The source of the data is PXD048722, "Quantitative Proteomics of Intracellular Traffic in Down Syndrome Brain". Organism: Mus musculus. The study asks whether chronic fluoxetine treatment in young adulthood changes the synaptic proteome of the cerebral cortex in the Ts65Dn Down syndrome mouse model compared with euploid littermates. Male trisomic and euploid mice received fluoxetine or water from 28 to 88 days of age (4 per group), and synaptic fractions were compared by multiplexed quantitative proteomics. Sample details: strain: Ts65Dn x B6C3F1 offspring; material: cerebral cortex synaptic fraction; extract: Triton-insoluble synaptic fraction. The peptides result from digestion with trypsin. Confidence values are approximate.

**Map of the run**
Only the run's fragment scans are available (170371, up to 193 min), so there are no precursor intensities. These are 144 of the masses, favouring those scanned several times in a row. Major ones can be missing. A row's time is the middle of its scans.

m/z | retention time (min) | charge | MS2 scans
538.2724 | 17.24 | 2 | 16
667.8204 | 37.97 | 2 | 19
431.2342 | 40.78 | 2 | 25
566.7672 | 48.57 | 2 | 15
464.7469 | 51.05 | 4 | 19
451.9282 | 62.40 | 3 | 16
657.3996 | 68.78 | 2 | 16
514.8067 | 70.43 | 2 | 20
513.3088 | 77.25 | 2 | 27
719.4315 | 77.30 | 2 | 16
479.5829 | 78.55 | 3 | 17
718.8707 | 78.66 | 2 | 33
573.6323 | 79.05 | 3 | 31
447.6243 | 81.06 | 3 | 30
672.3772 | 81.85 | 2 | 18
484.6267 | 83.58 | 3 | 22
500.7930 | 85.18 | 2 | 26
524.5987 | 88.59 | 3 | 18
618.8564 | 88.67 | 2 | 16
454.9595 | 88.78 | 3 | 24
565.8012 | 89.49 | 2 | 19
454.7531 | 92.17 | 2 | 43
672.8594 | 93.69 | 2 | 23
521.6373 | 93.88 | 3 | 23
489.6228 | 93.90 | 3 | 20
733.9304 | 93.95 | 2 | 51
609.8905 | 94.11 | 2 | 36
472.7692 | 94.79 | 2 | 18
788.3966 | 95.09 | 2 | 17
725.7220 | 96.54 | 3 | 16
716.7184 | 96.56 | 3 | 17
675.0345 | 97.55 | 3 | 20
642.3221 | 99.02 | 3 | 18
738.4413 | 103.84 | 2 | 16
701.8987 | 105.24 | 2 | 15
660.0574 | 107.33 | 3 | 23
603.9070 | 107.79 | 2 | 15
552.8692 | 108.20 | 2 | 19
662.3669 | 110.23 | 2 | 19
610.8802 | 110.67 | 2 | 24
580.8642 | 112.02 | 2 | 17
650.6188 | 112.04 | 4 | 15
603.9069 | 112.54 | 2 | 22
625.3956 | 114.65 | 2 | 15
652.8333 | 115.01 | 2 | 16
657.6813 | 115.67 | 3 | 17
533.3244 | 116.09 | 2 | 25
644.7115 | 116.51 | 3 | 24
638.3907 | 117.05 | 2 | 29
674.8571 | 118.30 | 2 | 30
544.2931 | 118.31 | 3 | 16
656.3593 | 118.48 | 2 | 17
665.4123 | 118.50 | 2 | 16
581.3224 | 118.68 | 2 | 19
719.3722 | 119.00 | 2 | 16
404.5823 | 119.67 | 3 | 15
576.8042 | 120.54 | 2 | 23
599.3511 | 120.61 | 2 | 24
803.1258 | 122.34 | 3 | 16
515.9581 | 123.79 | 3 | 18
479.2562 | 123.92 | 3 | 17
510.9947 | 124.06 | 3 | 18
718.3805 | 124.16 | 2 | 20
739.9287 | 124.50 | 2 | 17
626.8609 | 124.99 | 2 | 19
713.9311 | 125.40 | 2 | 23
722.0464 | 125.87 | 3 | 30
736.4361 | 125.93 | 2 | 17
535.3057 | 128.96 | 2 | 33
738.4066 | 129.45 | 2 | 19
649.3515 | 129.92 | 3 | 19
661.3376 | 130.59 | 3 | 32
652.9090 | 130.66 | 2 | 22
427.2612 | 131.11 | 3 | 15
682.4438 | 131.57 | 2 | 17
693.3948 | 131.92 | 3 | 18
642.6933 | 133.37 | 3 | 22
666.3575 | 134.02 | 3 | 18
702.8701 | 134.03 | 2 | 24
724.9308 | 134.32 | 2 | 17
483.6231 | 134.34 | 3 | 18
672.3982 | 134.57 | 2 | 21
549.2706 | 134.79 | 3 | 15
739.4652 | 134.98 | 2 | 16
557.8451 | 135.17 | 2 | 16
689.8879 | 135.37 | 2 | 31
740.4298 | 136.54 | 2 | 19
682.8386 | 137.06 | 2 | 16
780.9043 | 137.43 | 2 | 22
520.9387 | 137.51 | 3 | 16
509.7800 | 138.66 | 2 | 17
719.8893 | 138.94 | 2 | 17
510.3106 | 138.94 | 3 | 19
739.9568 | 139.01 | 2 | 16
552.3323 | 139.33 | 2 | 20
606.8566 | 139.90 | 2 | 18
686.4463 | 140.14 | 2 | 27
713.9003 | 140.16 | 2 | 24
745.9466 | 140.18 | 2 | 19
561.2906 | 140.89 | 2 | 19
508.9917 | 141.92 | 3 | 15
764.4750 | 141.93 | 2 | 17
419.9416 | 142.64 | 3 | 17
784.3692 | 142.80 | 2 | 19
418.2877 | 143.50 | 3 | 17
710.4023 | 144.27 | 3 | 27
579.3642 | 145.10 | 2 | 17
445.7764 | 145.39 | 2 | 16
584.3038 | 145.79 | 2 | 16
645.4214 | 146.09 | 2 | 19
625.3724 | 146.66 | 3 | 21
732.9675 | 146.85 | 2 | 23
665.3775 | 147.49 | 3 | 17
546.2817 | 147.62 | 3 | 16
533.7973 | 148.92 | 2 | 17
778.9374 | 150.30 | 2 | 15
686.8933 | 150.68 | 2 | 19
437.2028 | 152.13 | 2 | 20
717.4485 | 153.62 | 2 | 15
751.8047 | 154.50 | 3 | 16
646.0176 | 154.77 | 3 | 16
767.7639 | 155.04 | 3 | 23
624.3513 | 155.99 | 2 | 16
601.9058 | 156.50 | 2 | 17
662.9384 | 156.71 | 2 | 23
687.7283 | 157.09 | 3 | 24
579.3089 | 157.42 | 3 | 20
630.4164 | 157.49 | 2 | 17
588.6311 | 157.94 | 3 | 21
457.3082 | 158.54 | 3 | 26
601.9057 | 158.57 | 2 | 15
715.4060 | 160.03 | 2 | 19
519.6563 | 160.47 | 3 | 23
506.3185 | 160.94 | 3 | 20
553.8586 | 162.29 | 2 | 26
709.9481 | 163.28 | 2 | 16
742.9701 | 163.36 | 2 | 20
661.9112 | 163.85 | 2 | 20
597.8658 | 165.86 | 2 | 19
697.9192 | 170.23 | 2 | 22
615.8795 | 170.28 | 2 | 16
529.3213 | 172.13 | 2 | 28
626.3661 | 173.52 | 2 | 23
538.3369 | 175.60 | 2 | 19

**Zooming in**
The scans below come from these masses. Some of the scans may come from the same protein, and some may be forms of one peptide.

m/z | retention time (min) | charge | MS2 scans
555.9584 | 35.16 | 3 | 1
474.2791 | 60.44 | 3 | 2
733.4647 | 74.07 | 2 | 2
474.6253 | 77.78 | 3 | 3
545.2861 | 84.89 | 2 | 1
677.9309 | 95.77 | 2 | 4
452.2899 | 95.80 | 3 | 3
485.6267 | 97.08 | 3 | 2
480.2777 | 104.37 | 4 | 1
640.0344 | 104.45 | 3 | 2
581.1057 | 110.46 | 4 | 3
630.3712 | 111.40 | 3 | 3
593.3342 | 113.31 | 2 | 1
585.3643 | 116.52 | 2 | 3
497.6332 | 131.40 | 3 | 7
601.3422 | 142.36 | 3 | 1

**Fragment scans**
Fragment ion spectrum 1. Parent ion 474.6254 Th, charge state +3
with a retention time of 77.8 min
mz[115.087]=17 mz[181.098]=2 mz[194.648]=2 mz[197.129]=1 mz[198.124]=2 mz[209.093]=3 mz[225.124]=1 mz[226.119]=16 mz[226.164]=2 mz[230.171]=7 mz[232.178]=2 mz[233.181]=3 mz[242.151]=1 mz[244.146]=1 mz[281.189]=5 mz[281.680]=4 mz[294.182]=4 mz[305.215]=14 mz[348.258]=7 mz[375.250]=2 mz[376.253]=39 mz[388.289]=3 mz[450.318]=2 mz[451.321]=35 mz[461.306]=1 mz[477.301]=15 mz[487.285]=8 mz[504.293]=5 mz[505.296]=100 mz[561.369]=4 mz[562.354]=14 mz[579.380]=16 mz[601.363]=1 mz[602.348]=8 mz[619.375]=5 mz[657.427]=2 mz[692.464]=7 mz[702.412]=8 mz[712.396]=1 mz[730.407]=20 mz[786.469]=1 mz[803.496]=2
Candidates:
* (+304.21)-AEPQLQK(+304.21) 99%
Annotated peaks:
mz[115.087]=17 [?] mz[181.098]=2 [?] mz[194.648]=2 [?] mz[197.129]=1 [?] mz[198.124]=2 [internal-PQ-CO] mz[209.093]=3 [?] mz[225.124]=1 [?] mz[226.119]=16 [internal-PQ] mz[226.164]=2 [y1 2+] mz[230.171]=7 [?] mz[232.178]=2 [?] mz[233.181]=3 [?] mz[242.151]=1 [internal-QL] mz[244.146]=1 [?] mz[281.189]=5 [?] mz[281.680]=4 [y2-NH3 2+] mz[294.182]=4 [?] mz[305.215]=14 [cleaved tag] mz[348.258]=7 [a1] mz[375.250]=2 [?] mz[376.253]=39 [b1] mz[388.289]=3 [?] mz[450.318]=2 [?] mz[451.321]=35 [y1] mz[461.306]=1 [?] mz[477.301]=15 [a2] mz[487.285]=8 [b2-H2O] mz[504.293]=5 [?] mz[505.296]=100 [b2] mz[561.369]=4 [y2-H2O] mz[562.354]=14 [y2-NH3] mz[579.380]=16 [y2] mz[601.363]=1 [?] mz[602.348]=8 [b3] mz[619.375]=5 [?] mz[657.427]=2 [?] mz[692.464]=7 [y3] mz[702.412]=8 [a4] mz[712.396]=1 [b4-H2O] mz[730.407]=20 [b4] mz[786.469]=1 [?] mz[803.496]=2 [y4-NH3]

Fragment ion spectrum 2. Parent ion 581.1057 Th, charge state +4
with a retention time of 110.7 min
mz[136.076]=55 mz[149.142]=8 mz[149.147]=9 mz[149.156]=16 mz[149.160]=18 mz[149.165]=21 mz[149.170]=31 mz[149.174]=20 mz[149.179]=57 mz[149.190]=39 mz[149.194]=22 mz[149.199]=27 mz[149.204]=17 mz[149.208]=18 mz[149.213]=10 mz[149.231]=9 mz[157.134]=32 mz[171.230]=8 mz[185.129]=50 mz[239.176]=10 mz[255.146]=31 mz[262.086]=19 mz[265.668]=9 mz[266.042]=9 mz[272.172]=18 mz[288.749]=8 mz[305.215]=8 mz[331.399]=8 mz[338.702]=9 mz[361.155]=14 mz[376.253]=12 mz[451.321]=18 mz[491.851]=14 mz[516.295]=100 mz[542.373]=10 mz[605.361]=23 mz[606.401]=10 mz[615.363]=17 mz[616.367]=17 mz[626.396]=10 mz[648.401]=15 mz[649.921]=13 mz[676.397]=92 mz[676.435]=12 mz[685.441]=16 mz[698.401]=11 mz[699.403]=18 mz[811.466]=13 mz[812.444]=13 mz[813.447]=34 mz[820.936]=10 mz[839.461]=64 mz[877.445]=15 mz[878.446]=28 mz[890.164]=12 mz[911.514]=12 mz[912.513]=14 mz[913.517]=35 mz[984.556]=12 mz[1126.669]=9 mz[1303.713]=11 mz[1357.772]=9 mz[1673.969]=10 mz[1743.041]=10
Candidates:
* (+304.21)-ATAGAYIASQTVK(+304.21)K(+304.21) 99%
Annotated peaks:
mz[136.076]=55 [imm Y] mz[149.142]=8 [?] mz[149.147]=9 [?] mz[149.156]=16 [?] mz[149.160]=18 [?] mz[149.165]=21 [?] mz[149.170]=31 [?] mz[149.174]=20 [?] mz[149.179]=57 [?] mz[149.190]=39 [?] mz[149.194]=22 [?] mz[149.199]=27 [?] mz[149.204]=17 [?] mz[149.208]=18 [?] mz[149.213]=10 [?] mz[149.231]=9 [?] mz[157.134]=32 [?] mz[171.230]=8 [?] mz[185.129]=50 [?] mz[239.176]=10 [?] mz[255.146]=31 [?] mz[262.086]=19 [?] mz[265.668]=9 [?] mz[266.042]=9 [?] mz[272.172]=18 [?] mz[288.749]=8 [?] mz[305.215]=8 [cleaved tag] mz[331.399]=8 [?] mz[338.702]=9 [?] mz[361.155]=14 [?] mz[376.253]=12 [b1] mz[451.321]=18 [y1] mz[491.851]=14 [y3 2+] mz[516.295]=100 [?] mz[542.373]=10 [y4 2+] mz[605.361]=23 [b4] mz[606.401]=10 [y5 2+] mz[615.363]=17 [?] mz[616.367]=17 [?] mz[626.396]=10 [?] mz[648.401]=15 [a5] mz[649.921]=13 [y6 2+] mz[676.397]=92 [b5] mz[676.435]=12 [y7-H2O 2+] mz[685.441]=16 [y7 2+] mz[698.401]=11 [?] mz[699.403]=18 [?] mz[811.466]=13 [a6] mz[812.444]=13 [?] mz[813.447]=34 [?] mz[820.936]=10 [?] mz[839.461]=64 [b6] mz[877.445]=15 [?] mz[878.446]=28 [?] mz[890.164]=12 [?] mz[911.514]=12 [?] mz[912.513]=14 [?] mz[913.517]=35 [?] mz[984.556]=12 [?] mz[1126.669]=9 [?] mz[1303.713]=11 [?] mz[1357.772]=9 [?] mz[1673.969]=10 [?] mz[1743.041]=10 [?]

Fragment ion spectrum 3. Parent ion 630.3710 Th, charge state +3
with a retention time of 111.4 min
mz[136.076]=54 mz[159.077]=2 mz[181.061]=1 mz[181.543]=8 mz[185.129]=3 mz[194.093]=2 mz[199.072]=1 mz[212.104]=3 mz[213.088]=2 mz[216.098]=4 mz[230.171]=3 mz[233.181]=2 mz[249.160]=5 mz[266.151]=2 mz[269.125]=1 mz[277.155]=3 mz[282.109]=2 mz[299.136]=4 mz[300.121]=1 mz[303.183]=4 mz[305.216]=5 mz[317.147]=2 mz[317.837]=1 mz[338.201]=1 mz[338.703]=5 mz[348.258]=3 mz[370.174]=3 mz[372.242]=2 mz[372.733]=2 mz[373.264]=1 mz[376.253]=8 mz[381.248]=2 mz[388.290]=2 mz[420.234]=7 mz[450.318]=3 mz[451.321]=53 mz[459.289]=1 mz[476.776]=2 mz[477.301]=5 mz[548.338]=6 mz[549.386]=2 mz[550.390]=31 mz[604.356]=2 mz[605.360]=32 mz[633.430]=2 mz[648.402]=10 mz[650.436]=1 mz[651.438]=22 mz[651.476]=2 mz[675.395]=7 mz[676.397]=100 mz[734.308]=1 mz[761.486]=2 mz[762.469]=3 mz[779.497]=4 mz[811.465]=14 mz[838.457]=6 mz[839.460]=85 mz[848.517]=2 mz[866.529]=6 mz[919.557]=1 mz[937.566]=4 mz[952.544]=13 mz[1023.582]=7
Relative to scan 2, the neutral mass is about 432.30 Da lighter. Shared peaks include that scan's b1, b4, b5, b6 and y1.
Candidates:
* (+304.21)-ATAGAYIASQTVK(+304.21) 99%
Annotated peaks:
mz[136.076]=54 [imm Y] mz[159.077]=2 [internal-AS] mz[181.061]=1 [?] mz[181.543]=8 [?] mz[185.129]=3 [internal-IA] mz[194.093]=2 [?] mz[199.072]=1 [?] mz[212.104]=3 [?] mz[213.088]=2 [?] mz[216.098]=4 [internal-SQ] mz[230.171]=3 [?] mz[233.181]=2 [?] mz[249.160]=5 [internal-YI-CO] mz[266.151]=2 [?] mz[269.125]=1 [?] mz[277.155]=3 [internal-YI] mz[282.109]=2 [?] mz[299.136]=4 [internal-SQT-H2O] mz[300.121]=1 [?] mz[303.183]=4 [?] mz[305.216]=5 [cleaved tag] mz[317.147]=2 [internal-SQT] mz[317.837]=1 [?] mz[338.201]=1 [?] mz[338.703]=5 [?] mz[348.258]=3 [a1] mz[370.174]=3 [?] mz[372.242]=2 [?] mz[372.733]=2 [?] mz[373.264]=1 [?] mz[376.253]=8 [b1] mz[381.248]=2 [y4-H2O 2+] mz[388.290]=2 [?] mz[420.234]=7 [?] mz[450.318]=3 [?] mz[451.321]=53 [y1] mz[459.289]=1 [b2-H2O] mz[476.776]=2 [?] mz[477.301]=5 [b2] mz[548.338]=6 [b3] mz[549.386]=2 [?] mz[550.390]=31 [y2] mz[604.356]=2 [?] mz[605.360]=32 [b4] mz[633.430]=2 [y3-H2O] mz[648.402]=10 [a5] mz[650.436]=1 [?] mz[651.438]=22 [y3] mz[651.476]=2 [?] mz[675.395]=7 [?] mz[676.397]=100 [b5] mz[734.308]=1 [?] mz[761.486]=2 [y4-H2O] mz[762.469]=3 [y4-NH3] mz[779.497]=4 [y4] mz[811.465]=14 [a6] mz[838.457]=6 [?] mz[839.460]=85 [b6] mz[848.517]=2 [y5-H2O] mz[866.529]=6 [y5] mz[919.557]=1 [y6-H2O] mz[937.566]=4 [y6] mz[952.544]=13 [b7] mz[1023.582]=7 [b8]

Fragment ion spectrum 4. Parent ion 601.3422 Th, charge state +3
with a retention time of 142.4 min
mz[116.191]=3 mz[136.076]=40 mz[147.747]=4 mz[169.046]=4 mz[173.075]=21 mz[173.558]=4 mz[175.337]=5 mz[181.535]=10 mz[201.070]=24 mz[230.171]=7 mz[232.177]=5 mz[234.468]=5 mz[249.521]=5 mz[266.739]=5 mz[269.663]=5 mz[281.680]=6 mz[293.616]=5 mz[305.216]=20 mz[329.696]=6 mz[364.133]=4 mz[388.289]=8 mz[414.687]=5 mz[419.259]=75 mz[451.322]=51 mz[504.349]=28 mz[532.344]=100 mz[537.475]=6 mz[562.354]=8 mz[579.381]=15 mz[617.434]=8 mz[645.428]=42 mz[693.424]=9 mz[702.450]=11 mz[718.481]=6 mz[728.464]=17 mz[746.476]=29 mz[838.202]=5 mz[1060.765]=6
Candidates:
* (+304.21)-NLLTPCYNQK(+304.21) 99%
Annotated peaks:
mz[116.191]=3 [?] mz[136.076]=40 [imm Y] mz[147.747]=4 [?] mz[169.046]=4 [?] mz[173.075]=21 [internal-PC-CO] mz[173.558]=4 [?] mz[175.337]=5 [?] mz[181.535]=10 [?] mz[201.070]=24 [internal-PC] mz[230.171]=7 [?] mz[232.177]=5 [?] mz[234.468]=5 [?] mz[249.521]=5 [?] mz[266.739]=5 [?] mz[269.663]=5 [?] mz[281.680]=6 [y2-NH3 2+] mz[293.616]=5 [?] mz[305.216]=20 [cleaved tag] mz[329.696]=6 [?] mz[364.133]=4 [internal-PCY] mz[388.289]=8 [?] mz[414.687]=5 [?] mz[419.259]=75 [b1] mz[451.322]=51 [y1] mz[504.349]=28 [a2] mz[532.344]=100 [b2] mz[537.475]=6 [?] mz[562.354]=8 [y2-NH3] mz[579.381]=15 [y2] mz[617.434]=8 [a3] mz[645.428]=42 [b3] mz[693.424]=9 [y3] mz[702.450]=11 [?] mz[718.481]=6 [a4] mz[728.464]=17 [b4-H2O] mz[746.476]=29 [b4] mz[838.202]=5 [?] mz[1060.765]=6 [?]

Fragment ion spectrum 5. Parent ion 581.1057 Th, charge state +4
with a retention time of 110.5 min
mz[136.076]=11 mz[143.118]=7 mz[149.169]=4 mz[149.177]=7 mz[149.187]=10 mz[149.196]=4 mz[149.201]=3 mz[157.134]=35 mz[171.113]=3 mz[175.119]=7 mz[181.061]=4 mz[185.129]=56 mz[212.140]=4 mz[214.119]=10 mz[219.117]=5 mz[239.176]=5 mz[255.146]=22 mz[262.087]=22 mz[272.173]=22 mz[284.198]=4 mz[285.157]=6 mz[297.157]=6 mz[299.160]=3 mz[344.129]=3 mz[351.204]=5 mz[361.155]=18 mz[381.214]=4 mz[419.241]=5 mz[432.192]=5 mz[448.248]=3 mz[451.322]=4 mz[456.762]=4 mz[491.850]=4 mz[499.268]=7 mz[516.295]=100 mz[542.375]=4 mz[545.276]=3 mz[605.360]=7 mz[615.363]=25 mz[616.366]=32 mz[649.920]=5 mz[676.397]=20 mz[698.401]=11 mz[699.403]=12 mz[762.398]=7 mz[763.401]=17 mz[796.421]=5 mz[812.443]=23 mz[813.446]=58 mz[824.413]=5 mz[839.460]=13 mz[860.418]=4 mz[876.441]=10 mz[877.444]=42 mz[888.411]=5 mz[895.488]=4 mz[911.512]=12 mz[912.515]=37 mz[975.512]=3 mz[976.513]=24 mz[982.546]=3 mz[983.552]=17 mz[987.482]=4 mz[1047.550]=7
The same precursor as scan 2 and at about the same time. Recurring here: that scan's b4, b5, b6, y1, y3 2+, y4 2+ and y6 2+.
Candidates:
* (+304.21)-ATAGAYIASQTVK(+304.21)K(+304.21) 90%
Annotated peaks:
mz[136.076]=11 [imm Y] mz[143.118]=7 [?] mz[149.169]=4 [?] mz[149.177]=7 [?] mz[149.187]=10 [?] mz[149.196]=4 [?] mz[149.201]=3 [?] mz[157.134]=35 [?] mz[171.113]=3 [?] mz[175.119]=7 [?] mz[181.061]=4 [?] mz[185.129]=56 [?] mz[212.140]=4 [?] mz[214.119]=10 [?] mz[219.117]=5 [?] mz[239.176]=5 [?] mz[255.146]=22 [?] mz[262.087]=22 [?] mz[272.173]=22 [?] mz[284.198]=4 [?] mz[285.157]=6 [?] mz[297.157]=6 [?] mz[299.160]=3 [?] mz[344.129]=3 [?] mz[351.204]=5 [?] mz[361.155]=18 [?] mz[381.214]=4 [?] mz[419.241]=5 [?] mz[432.192]=5 [?] mz[448.248]=3 [?] mz[451.322]=4 [y1] mz[456.762]=4 [?] mz[491.850]=4 [y3 2+] mz[499.268]=7 [?] mz[516.295]=100 [?] mz[542.375]=4 [y4 2+] mz[545.276]=3 [?] mz[605.360]=7 [b4] mz[615.363]=25 [?] mz[616.366]=32 [?] mz[649.920]=5 [y6 2+] mz[676.397]=20 [b5] mz[698.401]=11 [?] mz[699.403]=12 [?] mz[762.398]=7 [?] mz[763.401]=17 [?] mz[796.421]=5 [?] mz[812.443]=23 [?] mz[813.446]=58 [?] mz[824.413]=5 [?] mz[839.460]=13 [b6] mz[860.418]=4 [?] mz[876.441]=10 [?] mz[877.444]=42 [?] mz[888.411]=5 [?] mz[895.488]=4 [?] mz[911.512]=12 [?] mz[912.515]=37 [?] mz[975.512]=3 [?] mz[976.513]=24 [?] mz[982.546]=3 [?] mz[983.552]=17 [?] mz[987.482]=4 [?] mz[1047.550]=7 [?]

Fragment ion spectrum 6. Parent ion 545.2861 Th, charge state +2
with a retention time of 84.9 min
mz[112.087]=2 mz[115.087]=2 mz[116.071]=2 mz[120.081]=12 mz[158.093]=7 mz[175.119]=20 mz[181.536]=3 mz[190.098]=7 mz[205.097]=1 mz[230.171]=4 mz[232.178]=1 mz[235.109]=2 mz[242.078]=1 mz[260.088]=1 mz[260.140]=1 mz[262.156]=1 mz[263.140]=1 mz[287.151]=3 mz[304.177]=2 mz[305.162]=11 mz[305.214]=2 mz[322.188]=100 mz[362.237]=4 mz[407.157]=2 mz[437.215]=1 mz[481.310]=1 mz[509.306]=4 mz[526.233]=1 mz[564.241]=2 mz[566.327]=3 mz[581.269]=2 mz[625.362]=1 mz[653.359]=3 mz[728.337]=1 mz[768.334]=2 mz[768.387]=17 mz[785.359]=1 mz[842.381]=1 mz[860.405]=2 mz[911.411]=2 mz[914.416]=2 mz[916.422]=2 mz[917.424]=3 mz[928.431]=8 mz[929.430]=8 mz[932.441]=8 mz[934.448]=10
Candidates:
* (+304.21)-GFGSDFR 99%
Annotated peaks:
mz[112.087]=2 [imm R-NH3] mz[115.087]=2 [?] mz[116.071]=2 [?] mz[120.081]=12 [imm F] mz[158.093]=7 [y1-NH3] mz[175.119]=20 [y1] mz[181.536]=3 [?] mz[190.098]=7 [?] mz[205.097]=1 [internal-FG] mz[230.171]=4 [?] mz[232.178]=1 [?] mz[235.109]=2 [?] mz[242.078]=1 [internal-GSD-H2O] mz[260.088]=1 [internal-GSD] mz[260.140]=1 [?] mz[262.156]=1 [?] mz[263.140]=1 [?] mz[287.151]=3 [?] mz[304.177]=2 [y2-H2O] mz[305.162]=11 [y2-NH3] mz[305.214]=2 [cleaved tag] mz[322.188]=100 [y2] mz[362.237]=4 [b1] mz[407.157]=2 [internal-FGSD] mz[437.215]=1 [y3] mz[481.310]=1 [a2] mz[509.306]=4 [b2] mz[526.233]=1 [?] mz[564.241]=2 [y5-NH3] mz[566.327]=3 [b3] mz[581.269]=2 [y5] mz[625.362]=1 [a4] mz[653.359]=3 [b4] mz[728.337]=1 [y6] mz[768.334]=2 [?] mz[768.387]=17 [b5] mz[785.359]=1 [?] mz[842.381]=1 [?] mz[860.405]=2 [?] mz[911.411]=2 [?] mz[914.416]=2 [?] mz[916.422]=2 [?] mz[917.424]=3 [?] mz[928.431]=8 [?] mz[929.430]=8 [?] mz[932.441]=8 [?] mz[934.448]=10 [?]

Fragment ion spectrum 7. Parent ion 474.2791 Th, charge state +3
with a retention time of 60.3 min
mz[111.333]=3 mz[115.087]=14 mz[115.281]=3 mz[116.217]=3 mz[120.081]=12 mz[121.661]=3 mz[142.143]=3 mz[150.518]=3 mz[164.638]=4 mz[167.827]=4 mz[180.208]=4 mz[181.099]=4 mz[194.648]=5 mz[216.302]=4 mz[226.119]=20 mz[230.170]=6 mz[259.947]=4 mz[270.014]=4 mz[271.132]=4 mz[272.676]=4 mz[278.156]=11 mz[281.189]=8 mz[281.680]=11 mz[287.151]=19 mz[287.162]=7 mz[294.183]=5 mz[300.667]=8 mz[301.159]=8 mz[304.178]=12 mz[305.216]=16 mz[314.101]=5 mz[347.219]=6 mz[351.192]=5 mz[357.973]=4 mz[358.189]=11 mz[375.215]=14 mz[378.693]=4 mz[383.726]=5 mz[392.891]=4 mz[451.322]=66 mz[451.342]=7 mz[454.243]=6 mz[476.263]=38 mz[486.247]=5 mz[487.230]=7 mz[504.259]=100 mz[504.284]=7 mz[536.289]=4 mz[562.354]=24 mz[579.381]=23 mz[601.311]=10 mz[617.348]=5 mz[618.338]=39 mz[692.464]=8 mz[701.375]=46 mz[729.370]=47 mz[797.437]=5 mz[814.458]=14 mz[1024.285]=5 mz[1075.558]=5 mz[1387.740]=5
Relative to scan 1, this peptide measures about 1.04 Da lighter. Shared peaks include scan 1's y1, y2 and y3. Moved by the same mass: that scan's b1 to 375.215 (b3 here), b2 to 504.259 (b4 here), b3 to 601.311 (b5 here), b4 to 729.370 (b6 here).
Candidates:
* FRAEPQLQK(+304.21) 99%
Annotated peaks:
mz[111.333]=3 [?] mz[115.087]=14 [?] mz[115.281]=3 [?] mz[116.217]=3 [?] mz[120.081]=12 [imm F] mz[121.661]=3 [?] mz[142.143]=3 [?] mz[150.518]=3 [?] mz[164.638]=4 [?] mz[167.827]=4 [?] mz[180.208]=4 [?] mz[181.099]=4 [?] mz[194.648]=5 [?] mz[216.302]=4 [?] mz[226.119]=20 [internal-PQ] mz[230.170]=6 [?] mz[259.947]=4 [?] mz[270.014]=4 [?] mz[271.132]=4 [?] mz[272.676]=4 [?] mz[278.156]=11 [?] mz[281.189]=8 [?] mz[281.680]=11 [y2-NH3 2+] mz[287.151]=19 [b2-NH3] mz[287.162]=7 [?] mz[294.183]=5 [?] mz[300.667]=8 [?] mz[301.159]=8 [b5 2+] mz[304.178]=12 [b2] mz[305.216]=16 [cleaved tag] mz[314.101]=5 [?] mz[347.219]=6 [a3] mz[351.192]=5 [?] mz[357.973]=4 [?] mz[358.189]=11 [b3-NH3] mz[375.215]=14 [b3] mz[378.693]=4 [?] mz[383.726]=5 [?] mz[392.891]=4 [?] mz[451.322]=66 [y1] mz[451.342]=7 [?] mz[454.243]=6 [internal-RAEP] mz[476.263]=38 [a4] mz[486.247]=5 [b4-H2O] mz[487.230]=7 [b4-NH3] mz[504.259]=100 [b4] mz[504.284]=7 [?] mz[536.289]=4 [?] mz[562.354]=24 [y2-NH3] mz[579.381]=23 [y2] mz[601.311]=10 [b5] mz[617.348]=5 [?] mz[618.338]=39 [?] mz[692.464]=8 [y3] mz[701.375]=46 [a6] mz[729.370]=47 [b6] mz[797.437]=5 [?] mz[814.458]=14 [?] mz[1024.285]=5 [?] mz[1075.558]=5 [?] mz[1387.740]=5 [?]

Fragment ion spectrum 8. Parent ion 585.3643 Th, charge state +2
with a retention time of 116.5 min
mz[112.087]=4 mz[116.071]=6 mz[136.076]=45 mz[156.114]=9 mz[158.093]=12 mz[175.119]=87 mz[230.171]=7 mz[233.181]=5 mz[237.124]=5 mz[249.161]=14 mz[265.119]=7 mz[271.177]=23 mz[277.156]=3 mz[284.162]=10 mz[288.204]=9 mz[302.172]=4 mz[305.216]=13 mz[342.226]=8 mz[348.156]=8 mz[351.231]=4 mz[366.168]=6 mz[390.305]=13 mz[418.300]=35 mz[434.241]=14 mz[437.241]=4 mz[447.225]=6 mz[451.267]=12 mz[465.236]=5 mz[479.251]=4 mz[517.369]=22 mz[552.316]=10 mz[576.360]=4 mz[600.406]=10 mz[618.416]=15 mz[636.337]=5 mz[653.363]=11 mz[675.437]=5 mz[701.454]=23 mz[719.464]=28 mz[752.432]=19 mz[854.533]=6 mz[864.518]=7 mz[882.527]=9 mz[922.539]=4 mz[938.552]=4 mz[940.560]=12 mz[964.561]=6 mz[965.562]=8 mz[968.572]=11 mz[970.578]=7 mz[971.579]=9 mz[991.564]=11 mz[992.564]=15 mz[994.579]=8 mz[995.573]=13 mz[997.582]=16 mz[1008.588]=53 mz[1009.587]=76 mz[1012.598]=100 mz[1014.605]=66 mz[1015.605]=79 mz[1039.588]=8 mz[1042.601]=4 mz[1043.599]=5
Candidates:
* (+304.21)-IVTTYIR 99%
Annotated peaks:
mz[112.087]=4 [imm R-NH3] mz[116.071]=6 [?] mz[136.076]=45 [imm Y] mz[156.114]=9 [?] mz[158.093]=12 [y1-NH3] mz[175.119]=87 [y1] mz[230.171]=7 [?] mz[233.181]=5 [?] mz[237.124]=5 [?] mz[249.161]=14 [?] mz[265.119]=7 [?] mz[271.177]=23 [y2-NH3] mz[277.156]=3 [?] mz[284.162]=10 [internal-VTT-H2O] mz[288.204]=9 [y2] mz[302.172]=4 [internal-VTT] mz[305.216]=13 [cleaved tag] mz[342.226]=8 [?] mz[348.156]=8 [internal-TTY-H2O] mz[351.231]=4 [?] mz[366.168]=6 [internal-TTY] mz[390.305]=13 [a1] mz[418.300]=35 [b1] mz[434.241]=14 [y3-NH3] mz[437.241]=4 [?] mz[447.225]=6 [?] mz[451.267]=12 [y3] mz[465.236]=5 [internal-VTTY] mz[479.251]=4 [internal-TTYI] mz[517.369]=22 [b2] mz[552.316]=10 [y4] mz[576.360]=4 [prec-H2O 2+] mz[600.406]=10 [b3-H2O] mz[618.416]=15 [b3] mz[636.337]=5 [y5-NH3] mz[653.363]=11 [y5] mz[675.437]=5 [?] mz[701.454]=23 [b4-H2O] mz[719.464]=28 [b4] mz[752.432]=19 [y6] mz[854.533]=6 [a5] mz[864.518]=7 [b5-H2O] mz[882.527]=9 [b5] mz[922.539]=4 [?] mz[938.552]=4 [?] mz[940.560]=12 [?] mz[964.561]=6 [?] mz[965.562]=8 [?] mz[968.572]=11 [?] mz[970.578]=7 [?] mz[971.579]=9 [?] mz[991.564]=11 [?] mz[992.564]=15 [?] mz[994.579]=8 [?] mz[995.573]=13 [?] mz[997.582]=16 [?] mz[1008.588]=53 [?] mz[1009.587]=76 [?] mz[1012.598]=100 [?] mz[1014.605]=66 [?] mz[1015.605]=79 [?] mz[1039.588]=8 [?] mz[1042.601]=4 [?] mz[1043.599]=5 [?]

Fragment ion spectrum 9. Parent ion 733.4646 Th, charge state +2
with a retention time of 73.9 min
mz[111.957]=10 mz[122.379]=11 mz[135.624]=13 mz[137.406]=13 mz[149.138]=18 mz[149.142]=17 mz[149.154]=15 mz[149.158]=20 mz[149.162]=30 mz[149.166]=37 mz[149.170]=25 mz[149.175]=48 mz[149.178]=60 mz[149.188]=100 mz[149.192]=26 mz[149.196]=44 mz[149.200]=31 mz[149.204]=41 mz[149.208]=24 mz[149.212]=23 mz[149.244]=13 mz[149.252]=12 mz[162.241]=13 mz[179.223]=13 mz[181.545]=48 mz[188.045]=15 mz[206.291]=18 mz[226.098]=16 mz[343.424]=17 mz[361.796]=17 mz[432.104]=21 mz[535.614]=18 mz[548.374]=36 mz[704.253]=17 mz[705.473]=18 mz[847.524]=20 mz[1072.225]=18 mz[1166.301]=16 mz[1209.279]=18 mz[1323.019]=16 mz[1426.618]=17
Candidates:
* (+304.21)-VGTTLAAPK(+304.21) 90%
Annotated peaks:
mz[111.957]=10 [?] mz[122.379]=11 [?] mz[135.624]=13 [?] mz[137.406]=13 [?] mz[149.138]=18 [?] mz[149.142]=17 [?] mz[149.154]=15 [?] mz[149.158]=20 [?] mz[149.162]=30 [?] mz[149.166]=37 [?] mz[149.170]=25 [?] mz[149.175]=48 [?] mz[149.178]=60 [?] mz[149.188]=100 [?] mz[149.192]=26 [?] mz[149.196]=44 [?] mz[149.200]=31 [?] mz[149.204]=41 [?] mz[149.208]=24 [?] mz[149.212]=23 [?] mz[149.244]=13 [?] mz[149.252]=12 [?] mz[162.241]=13 [?] mz[179.223]=13 [?] mz[181.545]=48 [?] mz[188.045]=15 [?] mz[206.291]=18 [?] mz[226.098]=16 [?] mz[343.424]=17 [?] mz[361.796]=17 [?] mz[432.104]=21 [?] mz[535.614]=18 [?] mz[548.374]=36 [y2] mz[704.253]=17 [?] mz[705.473]=18 [?] mz[847.524]=20 [b6] mz[1072.225]=18 [?] mz[1166.301]=16 [?] mz[1209.279]=18 [?] mz[1323.019]=16 [?] mz[1426.618]=17 [?]

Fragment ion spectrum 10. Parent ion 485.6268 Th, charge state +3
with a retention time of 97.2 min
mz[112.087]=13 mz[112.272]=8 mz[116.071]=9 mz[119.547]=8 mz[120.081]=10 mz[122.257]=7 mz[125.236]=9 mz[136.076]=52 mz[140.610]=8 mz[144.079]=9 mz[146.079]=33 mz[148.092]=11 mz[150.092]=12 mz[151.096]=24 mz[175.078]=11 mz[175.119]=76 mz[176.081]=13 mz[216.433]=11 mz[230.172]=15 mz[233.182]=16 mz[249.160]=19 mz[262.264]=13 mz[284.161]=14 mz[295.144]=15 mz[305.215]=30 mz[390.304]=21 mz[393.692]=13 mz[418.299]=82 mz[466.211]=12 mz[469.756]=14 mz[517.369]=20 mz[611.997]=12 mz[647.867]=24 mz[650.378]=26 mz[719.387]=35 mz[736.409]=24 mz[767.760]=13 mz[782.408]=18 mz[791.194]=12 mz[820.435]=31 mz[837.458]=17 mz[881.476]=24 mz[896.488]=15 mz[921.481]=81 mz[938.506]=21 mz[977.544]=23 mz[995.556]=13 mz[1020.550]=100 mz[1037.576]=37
Compared with scan 8, this peptide measures about 285.14 Da heavier. Recurring here: scan 8's b1, b2 and y1. Moved by the same mass: that scan's y3 to 736.409 (y5 here), y4 to 837.458 (y6 here), y5 to 938.506 (y7 here), y6 to 1037.576 (y8 here).
Candidates:
* (+304.21)-IVTTYIRER 98%
Annotated peaks:
mz[112.087]=13 [imm R-NH3] mz[112.272]=8 [?] mz[116.071]=9 [?] mz[119.547]=8 [?] mz[120.081]=10 [?] mz[122.257]=7 [?] mz[125.236]=9 [?] mz[136.076]=52 [imm Y] mz[140.610]=8 [?] mz[144.079]=9 [?] mz[146.079]=33 [?] mz[148.092]=11 [?] mz[150.092]=12 [?] mz[151.096]=24 [?] mz[175.078]=11 [?] mz[175.119]=76 [y1] mz[176.081]=13 [?] mz[216.433]=11 [?] mz[230.172]=15 [?] mz[233.182]=16 [?] mz[249.160]=19 [?] mz[262.264]=13 [?] mz[284.161]=14 [?] mz[295.144]=15 [?] mz[305.215]=30 [cleaved tag] mz[390.304]=21 [a1] mz[393.692]=13 [?] mz[418.299]=82 [b1] mz[466.211]=12 [?] mz[469.756]=14 [y7 2+] mz[517.369]=20 [b2] mz[611.997]=12 [?] mz[647.867]=24 [?] mz[650.378]=26 [?] mz[719.387]=35 [y5-NH3] mz[736.409]=24 [y5] mz[767.760]=13 [?] mz[782.408]=18 [?] mz[791.194]=12 [?] mz[820.435]=31 [y6-NH3] mz[837.458]=17 [y6] mz[881.476]=24 [?] mz[896.488]=15 [?] mz[921.481]=81 [y7-NH3] mz[938.506]=21 [y7] mz[977.544]=23 [?] mz[995.556]=13 [?] mz[1020.550]=100 [y8-NH3] mz[1037.576]=37 [y8]

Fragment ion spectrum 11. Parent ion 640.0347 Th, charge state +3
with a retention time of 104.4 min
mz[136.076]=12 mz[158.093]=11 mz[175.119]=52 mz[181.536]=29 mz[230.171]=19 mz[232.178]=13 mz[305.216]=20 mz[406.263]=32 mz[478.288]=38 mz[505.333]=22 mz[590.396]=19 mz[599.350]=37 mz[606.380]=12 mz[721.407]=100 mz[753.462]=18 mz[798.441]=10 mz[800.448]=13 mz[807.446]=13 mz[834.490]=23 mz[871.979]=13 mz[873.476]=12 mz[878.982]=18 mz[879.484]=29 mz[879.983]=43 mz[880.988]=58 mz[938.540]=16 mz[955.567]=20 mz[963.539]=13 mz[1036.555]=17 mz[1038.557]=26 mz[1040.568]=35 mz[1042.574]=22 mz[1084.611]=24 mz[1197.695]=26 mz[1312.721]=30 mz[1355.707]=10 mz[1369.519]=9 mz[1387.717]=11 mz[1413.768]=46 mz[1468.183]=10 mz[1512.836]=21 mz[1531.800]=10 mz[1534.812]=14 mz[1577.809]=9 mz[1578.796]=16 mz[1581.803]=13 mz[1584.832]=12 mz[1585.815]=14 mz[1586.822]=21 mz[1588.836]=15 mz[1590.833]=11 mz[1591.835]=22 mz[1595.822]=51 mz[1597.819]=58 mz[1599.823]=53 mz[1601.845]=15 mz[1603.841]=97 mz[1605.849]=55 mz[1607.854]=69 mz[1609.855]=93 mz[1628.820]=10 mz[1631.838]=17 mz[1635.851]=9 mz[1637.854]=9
Candidates:
* (+304.21)-TVTDLENAYK(+304.21)R 99%
Annotated peaks:
mz[136.076]=12 [imm Y] mz[158.093]=11 [y1-NH3] mz[175.119]=52 [y1] mz[181.536]=29 [?] mz[230.171]=19 [?] mz[232.178]=13 [?] mz[305.216]=20 [cleaved tag] mz[406.263]=32 [b1] mz[478.288]=38 [y5 2+] mz[505.333]=22 [b2] mz[590.396]=19 [y2-NH3] mz[599.350]=37 [y7 2+] mz[606.380]=12 [b3] mz[721.407]=100 [b4] mz[753.462]=18 [y3-NH3] mz[798.441]=10 [?] mz[800.448]=13 [?] mz[807.446]=13 [?] mz[834.490]=23 [b5] mz[871.979]=13 [?] mz[873.476]=12 [?] mz[878.982]=18 [?] mz[879.484]=29 [?] mz[879.983]=43 [?] mz[880.988]=58 [?] mz[938.540]=16 [y5-NH3] mz[955.567]=20 [y5] mz[963.539]=13 [b6] mz[1036.555]=17 [?] mz[1038.557]=26 [?] mz[1040.568]=35 [?] mz[1042.574]=22 [?] mz[1084.611]=24 [y6] mz[1197.695]=26 [y7] mz[1312.721]=30 [y8] mz[1355.707]=10 [?] mz[1369.519]=9 [?] mz[1387.717]=11 [?] mz[1413.768]=46 [y9] mz[1468.183]=10 [?] mz[1512.836]=21 [y10] mz[1531.800]=10 [?] mz[1534.812]=14 [?] mz[1577.809]=9 [?] mz[1578.796]=16 [?] mz[1581.803]=13 [?] mz[1584.832]=12 [?] mz[1585.815]=14 [?] mz[1586.822]=21 [?] mz[1588.836]=15 [?] mz[1590.833]=11 [?] mz[1591.835]=22 [?] mz[1595.822]=51 [?] mz[1597.819]=58 [?] mz[1599.823]=53 [?] mz[1601.845]=15 [?] mz[1603.841]=97 [?] mz[1605.849]=55 [?] mz[1607.854]=69 [?] mz[1609.855]=93 [?] mz[1628.820]=10 [?] mz[1631.838]=17 [?] mz[1635.851]=9 [?] mz[1637.854]=9 [?]

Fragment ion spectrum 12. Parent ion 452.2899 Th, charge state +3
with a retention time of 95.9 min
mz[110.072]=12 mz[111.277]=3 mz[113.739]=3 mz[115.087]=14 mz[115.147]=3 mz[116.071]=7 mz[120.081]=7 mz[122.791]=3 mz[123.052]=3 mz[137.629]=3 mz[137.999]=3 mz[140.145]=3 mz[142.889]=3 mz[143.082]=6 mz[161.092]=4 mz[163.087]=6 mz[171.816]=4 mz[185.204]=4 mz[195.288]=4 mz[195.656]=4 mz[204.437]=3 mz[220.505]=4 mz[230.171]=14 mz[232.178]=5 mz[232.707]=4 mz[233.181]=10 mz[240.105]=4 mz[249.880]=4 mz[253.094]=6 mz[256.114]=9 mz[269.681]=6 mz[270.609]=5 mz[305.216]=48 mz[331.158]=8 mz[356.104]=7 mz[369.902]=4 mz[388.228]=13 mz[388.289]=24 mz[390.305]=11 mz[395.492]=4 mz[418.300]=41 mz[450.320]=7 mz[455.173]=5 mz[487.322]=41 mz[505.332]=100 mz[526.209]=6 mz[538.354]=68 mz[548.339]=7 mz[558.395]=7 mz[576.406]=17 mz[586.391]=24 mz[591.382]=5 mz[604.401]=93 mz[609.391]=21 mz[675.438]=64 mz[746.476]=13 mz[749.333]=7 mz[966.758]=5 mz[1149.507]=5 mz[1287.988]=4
Candidates:
* (+304.21)-ISVAAASK(+304.21) 98%
Annotated peaks:
mz[110.072]=12 [?] mz[111.277]=3 [?] mz[113.739]=3 [?] mz[115.087]=14 [internal-AA-CO] mz[115.147]=3 [?] mz[116.071]=7 [?] mz[120.081]=7 [?] mz[122.791]=3 [?] mz[123.052]=3 [?] mz[137.629]=3 [?] mz[137.999]=3 [?] mz[140.145]=3 [?] mz[142.889]=3 [?] mz[143.082]=6 [internal-AA] mz[161.092]=4 [?] mz[163.087]=6 [?] mz[171.816]=4 [?] mz[185.204]=4 [?] mz[195.288]=4 [?] mz[195.656]=4 [?] mz[204.437]=3 [?] mz[220.505]=4 [?] mz[230.171]=14 [?] mz[232.178]=5 [?] mz[232.707]=4 [?] mz[233.181]=10 [?] mz[240.105]=4 [?] mz[249.880]=4 [?] mz[253.094]=6 [?] mz[256.114]=9 [?] mz[269.681]=6 [y2 2+] mz[270.609]=5 [?] mz[305.216]=48 [cleaved tag] mz[331.158]=8 [?] mz[356.104]=7 [?] mz[369.902]=4 [?] mz[388.228]=13 [?] mz[388.289]=24 [?] mz[390.305]=11 [a1] mz[395.492]=4 [?] mz[418.300]=41 [b1] mz[450.320]=7 [?] mz[455.173]=5 [?] mz[487.322]=41 [b2-H2O] mz[505.332]=100 [b2] mz[526.209]=6 [?] mz[538.354]=68 [y2] mz[548.339]=7 [?] mz[558.395]=7 [?] mz[576.406]=17 [a3] mz[586.391]=24 [b3-H2O] mz[591.382]=5 [y3-H2O] mz[604.401]=93 [b3] mz[609.391]=21 [y3] mz[675.438]=64 [b4] mz[746.476]=13 [b5] mz[749.333]=7 [?] mz[966.758]=5 [?] mz[1149.507]=5 [?] mz[1287.988]=4 [?]

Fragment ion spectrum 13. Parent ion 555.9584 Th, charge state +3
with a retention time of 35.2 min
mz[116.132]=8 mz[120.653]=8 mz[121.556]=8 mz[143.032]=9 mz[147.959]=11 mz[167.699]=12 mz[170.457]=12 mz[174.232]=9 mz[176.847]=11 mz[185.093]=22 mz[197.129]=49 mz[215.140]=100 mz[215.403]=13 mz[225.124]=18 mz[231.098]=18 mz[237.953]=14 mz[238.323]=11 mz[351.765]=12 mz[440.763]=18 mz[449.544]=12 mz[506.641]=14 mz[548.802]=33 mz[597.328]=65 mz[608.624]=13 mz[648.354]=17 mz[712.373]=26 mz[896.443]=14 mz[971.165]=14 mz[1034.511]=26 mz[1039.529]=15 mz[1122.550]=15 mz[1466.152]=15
Candidates: unidentified

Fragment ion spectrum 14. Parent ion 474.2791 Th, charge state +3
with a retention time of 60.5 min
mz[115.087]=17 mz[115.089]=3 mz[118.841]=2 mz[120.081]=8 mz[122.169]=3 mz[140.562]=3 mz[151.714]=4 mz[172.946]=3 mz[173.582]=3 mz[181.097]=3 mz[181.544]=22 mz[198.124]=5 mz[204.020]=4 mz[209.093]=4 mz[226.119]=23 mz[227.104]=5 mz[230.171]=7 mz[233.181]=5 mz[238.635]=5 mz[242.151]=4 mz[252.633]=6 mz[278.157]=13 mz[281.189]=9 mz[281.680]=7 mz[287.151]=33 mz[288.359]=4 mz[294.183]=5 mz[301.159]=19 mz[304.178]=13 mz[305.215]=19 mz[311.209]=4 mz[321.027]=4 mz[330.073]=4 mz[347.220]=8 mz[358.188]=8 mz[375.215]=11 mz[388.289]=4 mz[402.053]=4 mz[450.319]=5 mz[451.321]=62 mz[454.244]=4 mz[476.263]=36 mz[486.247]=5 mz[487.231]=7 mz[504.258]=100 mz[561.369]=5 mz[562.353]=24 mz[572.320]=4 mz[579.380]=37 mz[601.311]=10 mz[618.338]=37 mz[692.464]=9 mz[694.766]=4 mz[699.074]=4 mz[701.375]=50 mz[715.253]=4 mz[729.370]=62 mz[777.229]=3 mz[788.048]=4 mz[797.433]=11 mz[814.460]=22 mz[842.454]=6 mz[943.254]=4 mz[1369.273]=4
Same precursor as scan 7 and at about the same time. Shared peaks include scan 7's b3, b4, b5, b5 2+, b6, y1, y2 and y3.
Candidates:
* FRAEPQLQK(+304.21) 99%
Annotated peaks:
mz[115.087]=17 [?] mz[115.089]=3 [?] mz[118.841]=2 [?] mz[120.081]=8 [imm F] mz[122.169]=3 [?] mz[140.562]=3 [?] mz[151.714]=4 [?] mz[172.946]=3 [?] mz[173.582]=3 [?] mz[181.097]=3 [?] mz[181.544]=22 [?] mz[198.124]=5 [internal-PQ-CO] mz[204.020]=4 [?] mz[209.093]=4 [internal-EP-H2O] mz[226.119]=23 [internal-PQ] mz[227.104]=5 [internal-EP] mz[230.171]=7 [?] mz[233.181]=5 [?] mz[238.635]=5 [?] mz[242.151]=4 [internal-QL] mz[252.633]=6 [b4 2+] mz[278.157]=13 [?] mz[281.189]=9 [?] mz[281.680]=7 [y2-NH3 2+] mz[287.151]=33 [b2-NH3] mz[288.359]=4 [?] mz[294.183]=5 [?] mz[301.159]=19 [b5 2+] mz[304.178]=13 [b2] mz[305.215]=19 [cleaved tag] mz[311.209]=4 [?] mz[321.027]=4 [?] mz[330.073]=4 [?] mz[347.220]=8 [a3] mz[358.188]=8 [b3-NH3] mz[375.215]=11 [b3] mz[388.289]=4 [?] mz[402.053]=4 [?] mz[450.319]=5 [?] mz[451.321]=62 [y1] mz[454.244]=4 [internal-RAEP] mz[476.263]=36 [a4] mz[486.247]=5 [b4-H2O] mz[487.231]=7 [b4-NH3] mz[504.258]=100 [b4] mz[561.369]=5 [y2-H2O] mz[562.353]=24 [y2-NH3] mz[572.320]=4 [?] mz[579.380]=37 [y2] mz[601.311]=10 [b5] mz[618.338]=37 [?] mz[692.464]=9 [y3] mz[694.766]=4 [?] mz[699.074]=4 [?] mz[701.375]=50 [a6] mz[715.253]=4 [?] mz[729.370]=62 [b6] mz[777.229]=3 [?] mz[788.048]=4 [?] mz[797.433]=11 [?] mz[814.460]=22 [a7] mz[842.454]=6 [b7] mz[943.254]=4 [?] mz[1369.273]=4 [?]

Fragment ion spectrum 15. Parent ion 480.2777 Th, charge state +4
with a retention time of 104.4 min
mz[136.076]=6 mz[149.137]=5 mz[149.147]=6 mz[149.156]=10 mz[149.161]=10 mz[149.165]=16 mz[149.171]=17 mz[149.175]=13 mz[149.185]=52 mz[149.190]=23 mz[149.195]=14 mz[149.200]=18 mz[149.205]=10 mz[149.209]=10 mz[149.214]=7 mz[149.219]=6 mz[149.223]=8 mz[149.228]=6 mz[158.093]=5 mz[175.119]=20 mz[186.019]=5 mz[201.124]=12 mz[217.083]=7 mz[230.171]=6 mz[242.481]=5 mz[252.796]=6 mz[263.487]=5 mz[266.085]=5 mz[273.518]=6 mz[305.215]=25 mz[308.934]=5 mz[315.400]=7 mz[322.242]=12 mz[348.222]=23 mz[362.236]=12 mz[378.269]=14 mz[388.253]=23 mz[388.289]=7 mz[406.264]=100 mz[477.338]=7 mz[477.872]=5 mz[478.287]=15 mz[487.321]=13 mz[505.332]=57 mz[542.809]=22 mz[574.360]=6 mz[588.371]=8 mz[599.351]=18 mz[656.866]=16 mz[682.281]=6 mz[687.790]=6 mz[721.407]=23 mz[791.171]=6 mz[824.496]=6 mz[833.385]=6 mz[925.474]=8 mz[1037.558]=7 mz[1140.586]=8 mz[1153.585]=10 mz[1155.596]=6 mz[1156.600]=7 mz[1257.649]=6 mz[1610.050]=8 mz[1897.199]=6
The same neutral mass as scan 11, in a different charge state and at about the same time. The peaks in common include that scan's b1, b2, b4, y1, y5 2+ and y7 2+.
Candidates:
* (+304.21)-TVTDLENAYK(+304.21)R 99%
Annotated peaks:
mz[136.076]=6 [imm Y] mz[149.137]=5 [?] mz[149.147]=6 [?] mz[149.156]=10 [?] mz[149.161]=10 [?] mz[149.165]=16 [?] mz[149.171]=17 [?] mz[149.175]=13 [?] mz[149.185]=52 [?] mz[149.190]=23 [?] mz[149.195]=14 [?] mz[149.200]=18 [?] mz[149.205]=10 [?] mz[149.209]=10 [?] mz[149.214]=7 [?] mz[149.219]=6 [?] mz[149.223]=8 [?] mz[149.228]=6 [?] mz[158.093]=5 [y1-NH3] mz[175.119]=20 [y1] mz[186.019]=5 [?] mz[201.124]=12 [?] mz[217.083]=7 [?] mz[230.171]=6 [?] mz[242.481]=5 [?] mz[252.796]=6 [?] mz[263.487]=5 [?] mz[266.085]=5 [?] mz[273.518]=6 [?] mz[305.215]=25 [cleaved tag] mz[308.934]=5 [?] mz[315.400]=7 [?] mz[322.242]=12 [?] mz[348.222]=23 [?] mz[362.236]=12 [?] mz[378.269]=14 [a1] mz[388.253]=23 [?] mz[388.289]=7 [?] mz[406.264]=100 [b1] mz[477.338]=7 [a2] mz[477.872]=5 [?] mz[478.287]=15 [y5 2+] mz[487.321]=13 [b2-H2O] mz[505.332]=57 [b2] mz[542.809]=22 [y6 2+] mz[574.360]=6 [?] mz[588.371]=8 [b3-H2O] mz[599.351]=18 [y7 2+] mz[656.866]=16 [y8 2+] mz[682.281]=6 [?] mz[687.790]=6 [?] mz[721.407]=23 [b4] mz[791.171]=6 [?] mz[824.496]=6 [y4-NH3] mz[833.385]=6 [?] mz[925.474]=8 [?] mz[1037.558]=7 [?] mz[1140.586]=8 [?] mz[1153.585]=10 [?] mz[1155.596]=6 [?] mz[1156.600]=7 [?] mz[1257.649]=6 [?] mz[1610.050]=8 [?] mz[1897.199]=6 [?]

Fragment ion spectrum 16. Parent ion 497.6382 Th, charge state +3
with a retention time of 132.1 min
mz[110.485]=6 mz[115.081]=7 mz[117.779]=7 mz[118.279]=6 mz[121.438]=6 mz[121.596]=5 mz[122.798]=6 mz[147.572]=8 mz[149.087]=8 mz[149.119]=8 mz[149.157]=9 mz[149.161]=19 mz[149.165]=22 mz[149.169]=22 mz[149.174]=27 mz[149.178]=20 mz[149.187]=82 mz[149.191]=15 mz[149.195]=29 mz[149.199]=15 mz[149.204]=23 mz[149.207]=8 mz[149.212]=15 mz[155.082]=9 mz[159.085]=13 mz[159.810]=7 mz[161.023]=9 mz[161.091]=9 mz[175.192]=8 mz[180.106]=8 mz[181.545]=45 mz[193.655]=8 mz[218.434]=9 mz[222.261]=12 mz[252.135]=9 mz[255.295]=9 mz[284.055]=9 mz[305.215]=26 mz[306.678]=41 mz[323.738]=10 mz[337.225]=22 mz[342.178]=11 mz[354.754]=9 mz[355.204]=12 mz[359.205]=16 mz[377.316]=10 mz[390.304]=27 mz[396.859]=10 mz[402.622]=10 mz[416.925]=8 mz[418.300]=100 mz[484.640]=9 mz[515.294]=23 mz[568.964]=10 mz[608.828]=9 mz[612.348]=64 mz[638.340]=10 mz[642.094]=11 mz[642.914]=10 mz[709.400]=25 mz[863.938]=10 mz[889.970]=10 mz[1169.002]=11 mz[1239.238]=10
Candidates:
* (+304.21)-IPPGIPPGVPSR 90%
Annotated peaks:
mz[110.485]=6 [?] mz[115.081]=7 [?] mz[117.779]=7 [?] mz[118.279]=6 [?] mz[121.438]=6 [?] mz[121.596]=5 [?] mz[122.798]=6 [?] mz[147.572]=8 [?] mz[149.087]=8 [?] mz[149.119]=8 [?] mz[149.157]=9 [?] mz[149.161]=19 [?] mz[149.165]=22 [?] mz[149.169]=22 [?] mz[149.174]=27 [?] mz[149.178]=20 [?] mz[149.187]=82 [?] mz[149.191]=15 [?] mz[149.195]=29 [?] mz[149.199]=15 [?] mz[149.204]=23 [?] mz[149.207]=8 [?] mz[149.212]=15 [?] mz[155.082]=9 [?] mz[159.085]=13 [?] mz[159.810]=7 [?] mz[161.023]=9 [?] mz[161.091]=9 [?] mz[175.192]=8 [?] mz[180.106]=8 [y3 2+] mz[181.545]=45 [?] mz[193.655]=8 [?] mz[218.434]=9 [?] mz[222.261]=12 [?] mz[252.135]=9 [internal-PPG] mz[255.295]=9 [?] mz[284.055]=9 [?] mz[305.215]=26 [cleaved tag] mz[306.678]=41 [y6 2+] mz[323.738]=10 [?] mz[337.225]=22 [?] mz[342.178]=11 [y3-NH3] mz[354.754]=9 [?] mz[355.204]=12 [y7 2+] mz[359.205]=16 [y3] mz[377.316]=10 [?] mz[390.304]=27 [a1] mz[396.859]=10 [?] mz[402.622]=10 [?] mz[416.925]=8 [?] mz[418.300]=100 [b1] mz[484.640]=9 [?] mz[515.294]=23 [y5] mz[568.964]=10 [?] mz[608.828]=9 [?] mz[612.348]=64 [y6] mz[638.340]=10 [?] mz[642.094]=11 [?] mz[642.914]=10 [?] mz[709.400]=25 [y7] mz[863.938]=10 [?] mz[889.970]=10 [?] mz[1169.002]=11 [?] mz[1239.238]=10 [?]

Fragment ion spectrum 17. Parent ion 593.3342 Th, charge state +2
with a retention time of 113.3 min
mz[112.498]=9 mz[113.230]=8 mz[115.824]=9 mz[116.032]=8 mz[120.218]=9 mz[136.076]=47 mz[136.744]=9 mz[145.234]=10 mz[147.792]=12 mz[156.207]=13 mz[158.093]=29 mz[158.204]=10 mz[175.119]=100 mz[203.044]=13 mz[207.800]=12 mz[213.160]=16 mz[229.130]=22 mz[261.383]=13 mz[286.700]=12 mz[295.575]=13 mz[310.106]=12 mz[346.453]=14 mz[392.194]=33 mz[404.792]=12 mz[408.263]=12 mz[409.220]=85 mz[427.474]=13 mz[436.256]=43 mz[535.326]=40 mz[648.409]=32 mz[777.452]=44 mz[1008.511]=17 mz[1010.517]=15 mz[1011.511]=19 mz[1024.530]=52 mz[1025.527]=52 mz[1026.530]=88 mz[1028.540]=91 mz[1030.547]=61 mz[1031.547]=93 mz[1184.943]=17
Candidates:
* (+304.21)-MVLEYAR 55%
Annotated peaks:
mz[112.498]=9 [?] mz[113.230]=8 [?] mz[115.824]=9 [?] mz[116.032]=8 [?] mz[120.218]=9 [?] mz[136.076]=47 [imm Y] mz[136.744]=9 [?] mz[145.234]=10 [?] mz[147.792]=12 [?] mz[156.207]=13 [?] mz[158.093]=29 [y1-NH3] mz[158.204]=10 [?] mz[175.119]=100 [y1] mz[203.044]=13 [?] mz[207.800]=12 [?] mz[213.160]=16 [?] mz[229.130]=22 [y2-NH3] mz[261.383]=13 [?] mz[286.700]=12 [?] mz[295.575]=13 [?] mz[310.106]=12 [?] mz[346.453]=14 [?] mz[392.194]=33 [y3-NH3] mz[404.792]=12 [?] mz[408.263]=12 [a1] mz[409.220]=85 [y3] mz[427.474]=13 [?] mz[436.256]=43 [b1] mz[535.326]=40 [b2] mz[648.409]=32 [b3] mz[777.452]=44 [b4] mz[1008.511]=17 [?] mz[1010.517]=15 [?] mz[1011.511]=19 [?] mz[1024.530]=52 [?] mz[1025.527]=52 [?] mz[1026.530]=88 [?] mz[1028.540]=91 [?] mz[1030.547]=61 [?] mz[1031.547]=93 [?] mz[1184.943]=17 [?]

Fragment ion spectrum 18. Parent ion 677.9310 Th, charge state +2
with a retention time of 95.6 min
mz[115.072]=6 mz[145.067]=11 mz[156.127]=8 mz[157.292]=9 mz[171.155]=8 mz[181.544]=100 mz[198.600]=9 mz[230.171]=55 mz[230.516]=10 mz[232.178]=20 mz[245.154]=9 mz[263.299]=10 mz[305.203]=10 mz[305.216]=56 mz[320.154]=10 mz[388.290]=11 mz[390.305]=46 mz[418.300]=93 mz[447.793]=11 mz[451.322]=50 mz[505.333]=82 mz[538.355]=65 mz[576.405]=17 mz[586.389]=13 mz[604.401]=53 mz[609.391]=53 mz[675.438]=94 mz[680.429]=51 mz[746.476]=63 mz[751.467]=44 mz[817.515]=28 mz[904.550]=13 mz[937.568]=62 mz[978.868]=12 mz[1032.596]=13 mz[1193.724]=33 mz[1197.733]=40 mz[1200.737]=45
The same neutral mass as scan 12, at another charge and at about the same time. Recurring here: that scan's b1, b2, b3, b4, b5, y2 and y3.
Candidates:
* (+304.21)-ISVAAASK(+304.21) 99%
Annotated peaks:
mz[115.072]=6 [?] mz[145.067]=11 [?] mz[156.127]=8 [?] mz[157.292]=9 [?] mz[171.155]=8 [?] mz[181.544]=100 [?] mz[198.600]=9 [?] mz[230.171]=55 [?] mz[230.516]=10 [?] mz[232.178]=20 [?] mz[245.154]=9 [?] mz[263.299]=10 [?] mz[305.203]=10 [?] mz[305.216]=56 [cleaved tag] mz[320.154]=10 [?] mz[388.290]=11 [?] mz[390.305]=46 [a1] mz[418.300]=93 [b1] mz[447.793]=11 [?] mz[451.322]=50 [y1] mz[505.333]=82 [b2] mz[538.355]=65 [y2] mz[576.405]=17 [a3] mz[586.389]=13 [b3-H2O] mz[604.401]=53 [b3] mz[609.391]=53 [y3] mz[675.438]=94 [b4] mz[680.429]=51 [y4] mz[746.476]=63 [b5] mz[751.467]=44 [y5] mz[817.515]=28 [b6] mz[904.550]=13 [b7] mz[937.568]=62 [y7] mz[978.868]=12 [?] mz[1032.596]=13 [?] mz[1193.724]=33 [?] mz[1197.733]=40 [?] mz[1200.737]=45 [?]

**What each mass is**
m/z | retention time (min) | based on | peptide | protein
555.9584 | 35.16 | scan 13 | not assigned | -
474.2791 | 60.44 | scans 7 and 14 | FRAEPQLQK(+304.21) | Hexb
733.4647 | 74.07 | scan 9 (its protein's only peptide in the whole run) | (+304.21)-VGTTLAAPK(+304.21) | Prdm1 (or a close relative) (rests on one peptide)
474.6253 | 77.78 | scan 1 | (+304.21)-AEPQLQK(+304.21) | Hexb
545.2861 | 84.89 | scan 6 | (+304.21)-GFGSDFR | Hexb
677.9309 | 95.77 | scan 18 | (+304.21)-ISVAAASK(+304.21) | Psmb5
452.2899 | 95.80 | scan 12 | (+304.21)-ISVAAASK(+304.21) | Psmb5
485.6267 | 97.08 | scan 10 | (+304.21)-IVTTYIRER | Dnm2
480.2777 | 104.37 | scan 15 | (+304.21)-TVTDLENAYK(+304.21)R | Hexb
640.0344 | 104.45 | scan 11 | (+304.21)-TVTDLENAYK(+304.21)R | Hexb
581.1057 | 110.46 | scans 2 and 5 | (+304.21)-ATAGAYIASQTVK(+304.21)K(+304.21) | Psmb5
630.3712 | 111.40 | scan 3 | (+304.21)-ATAGAYIASQTVK(+304.21) | Psmb5
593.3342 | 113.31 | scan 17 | (+304.21)-MVLEYAR (uncertain) | Hexb, if the peptide is right
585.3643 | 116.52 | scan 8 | (+304.21)-IVTTYIR | Dnm2
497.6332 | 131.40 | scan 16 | (+304.21)-IPPGIPPGVPSR | Dnm2
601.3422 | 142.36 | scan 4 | (+304.21)-NLLTPCYNQK(+304.21) | Hexb

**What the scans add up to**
- Scans 1, 4, 6, 7, 11, 14 and 15: 5 peptides of Beta-hexosaminidase subunit beta (Hexb, P20060). These scans cover residues 97-105, 283-292, 354-360 and 497-507 of its 536 residues. Scan 17 may belong here too.
- Scans 2, 3, 5, 12 and 18: 3 peptides of Proteasome subunit beta type-5 (Psmb5, O55234). These scans cover residues 79-92 and 133-140 of its 264 residues.
- Scans 8, 10 and 16: 3 peptides of Dynamin-2 (Dnm2, P39054). These scans cover residues 459-467 and 838-849 of its 870 residues.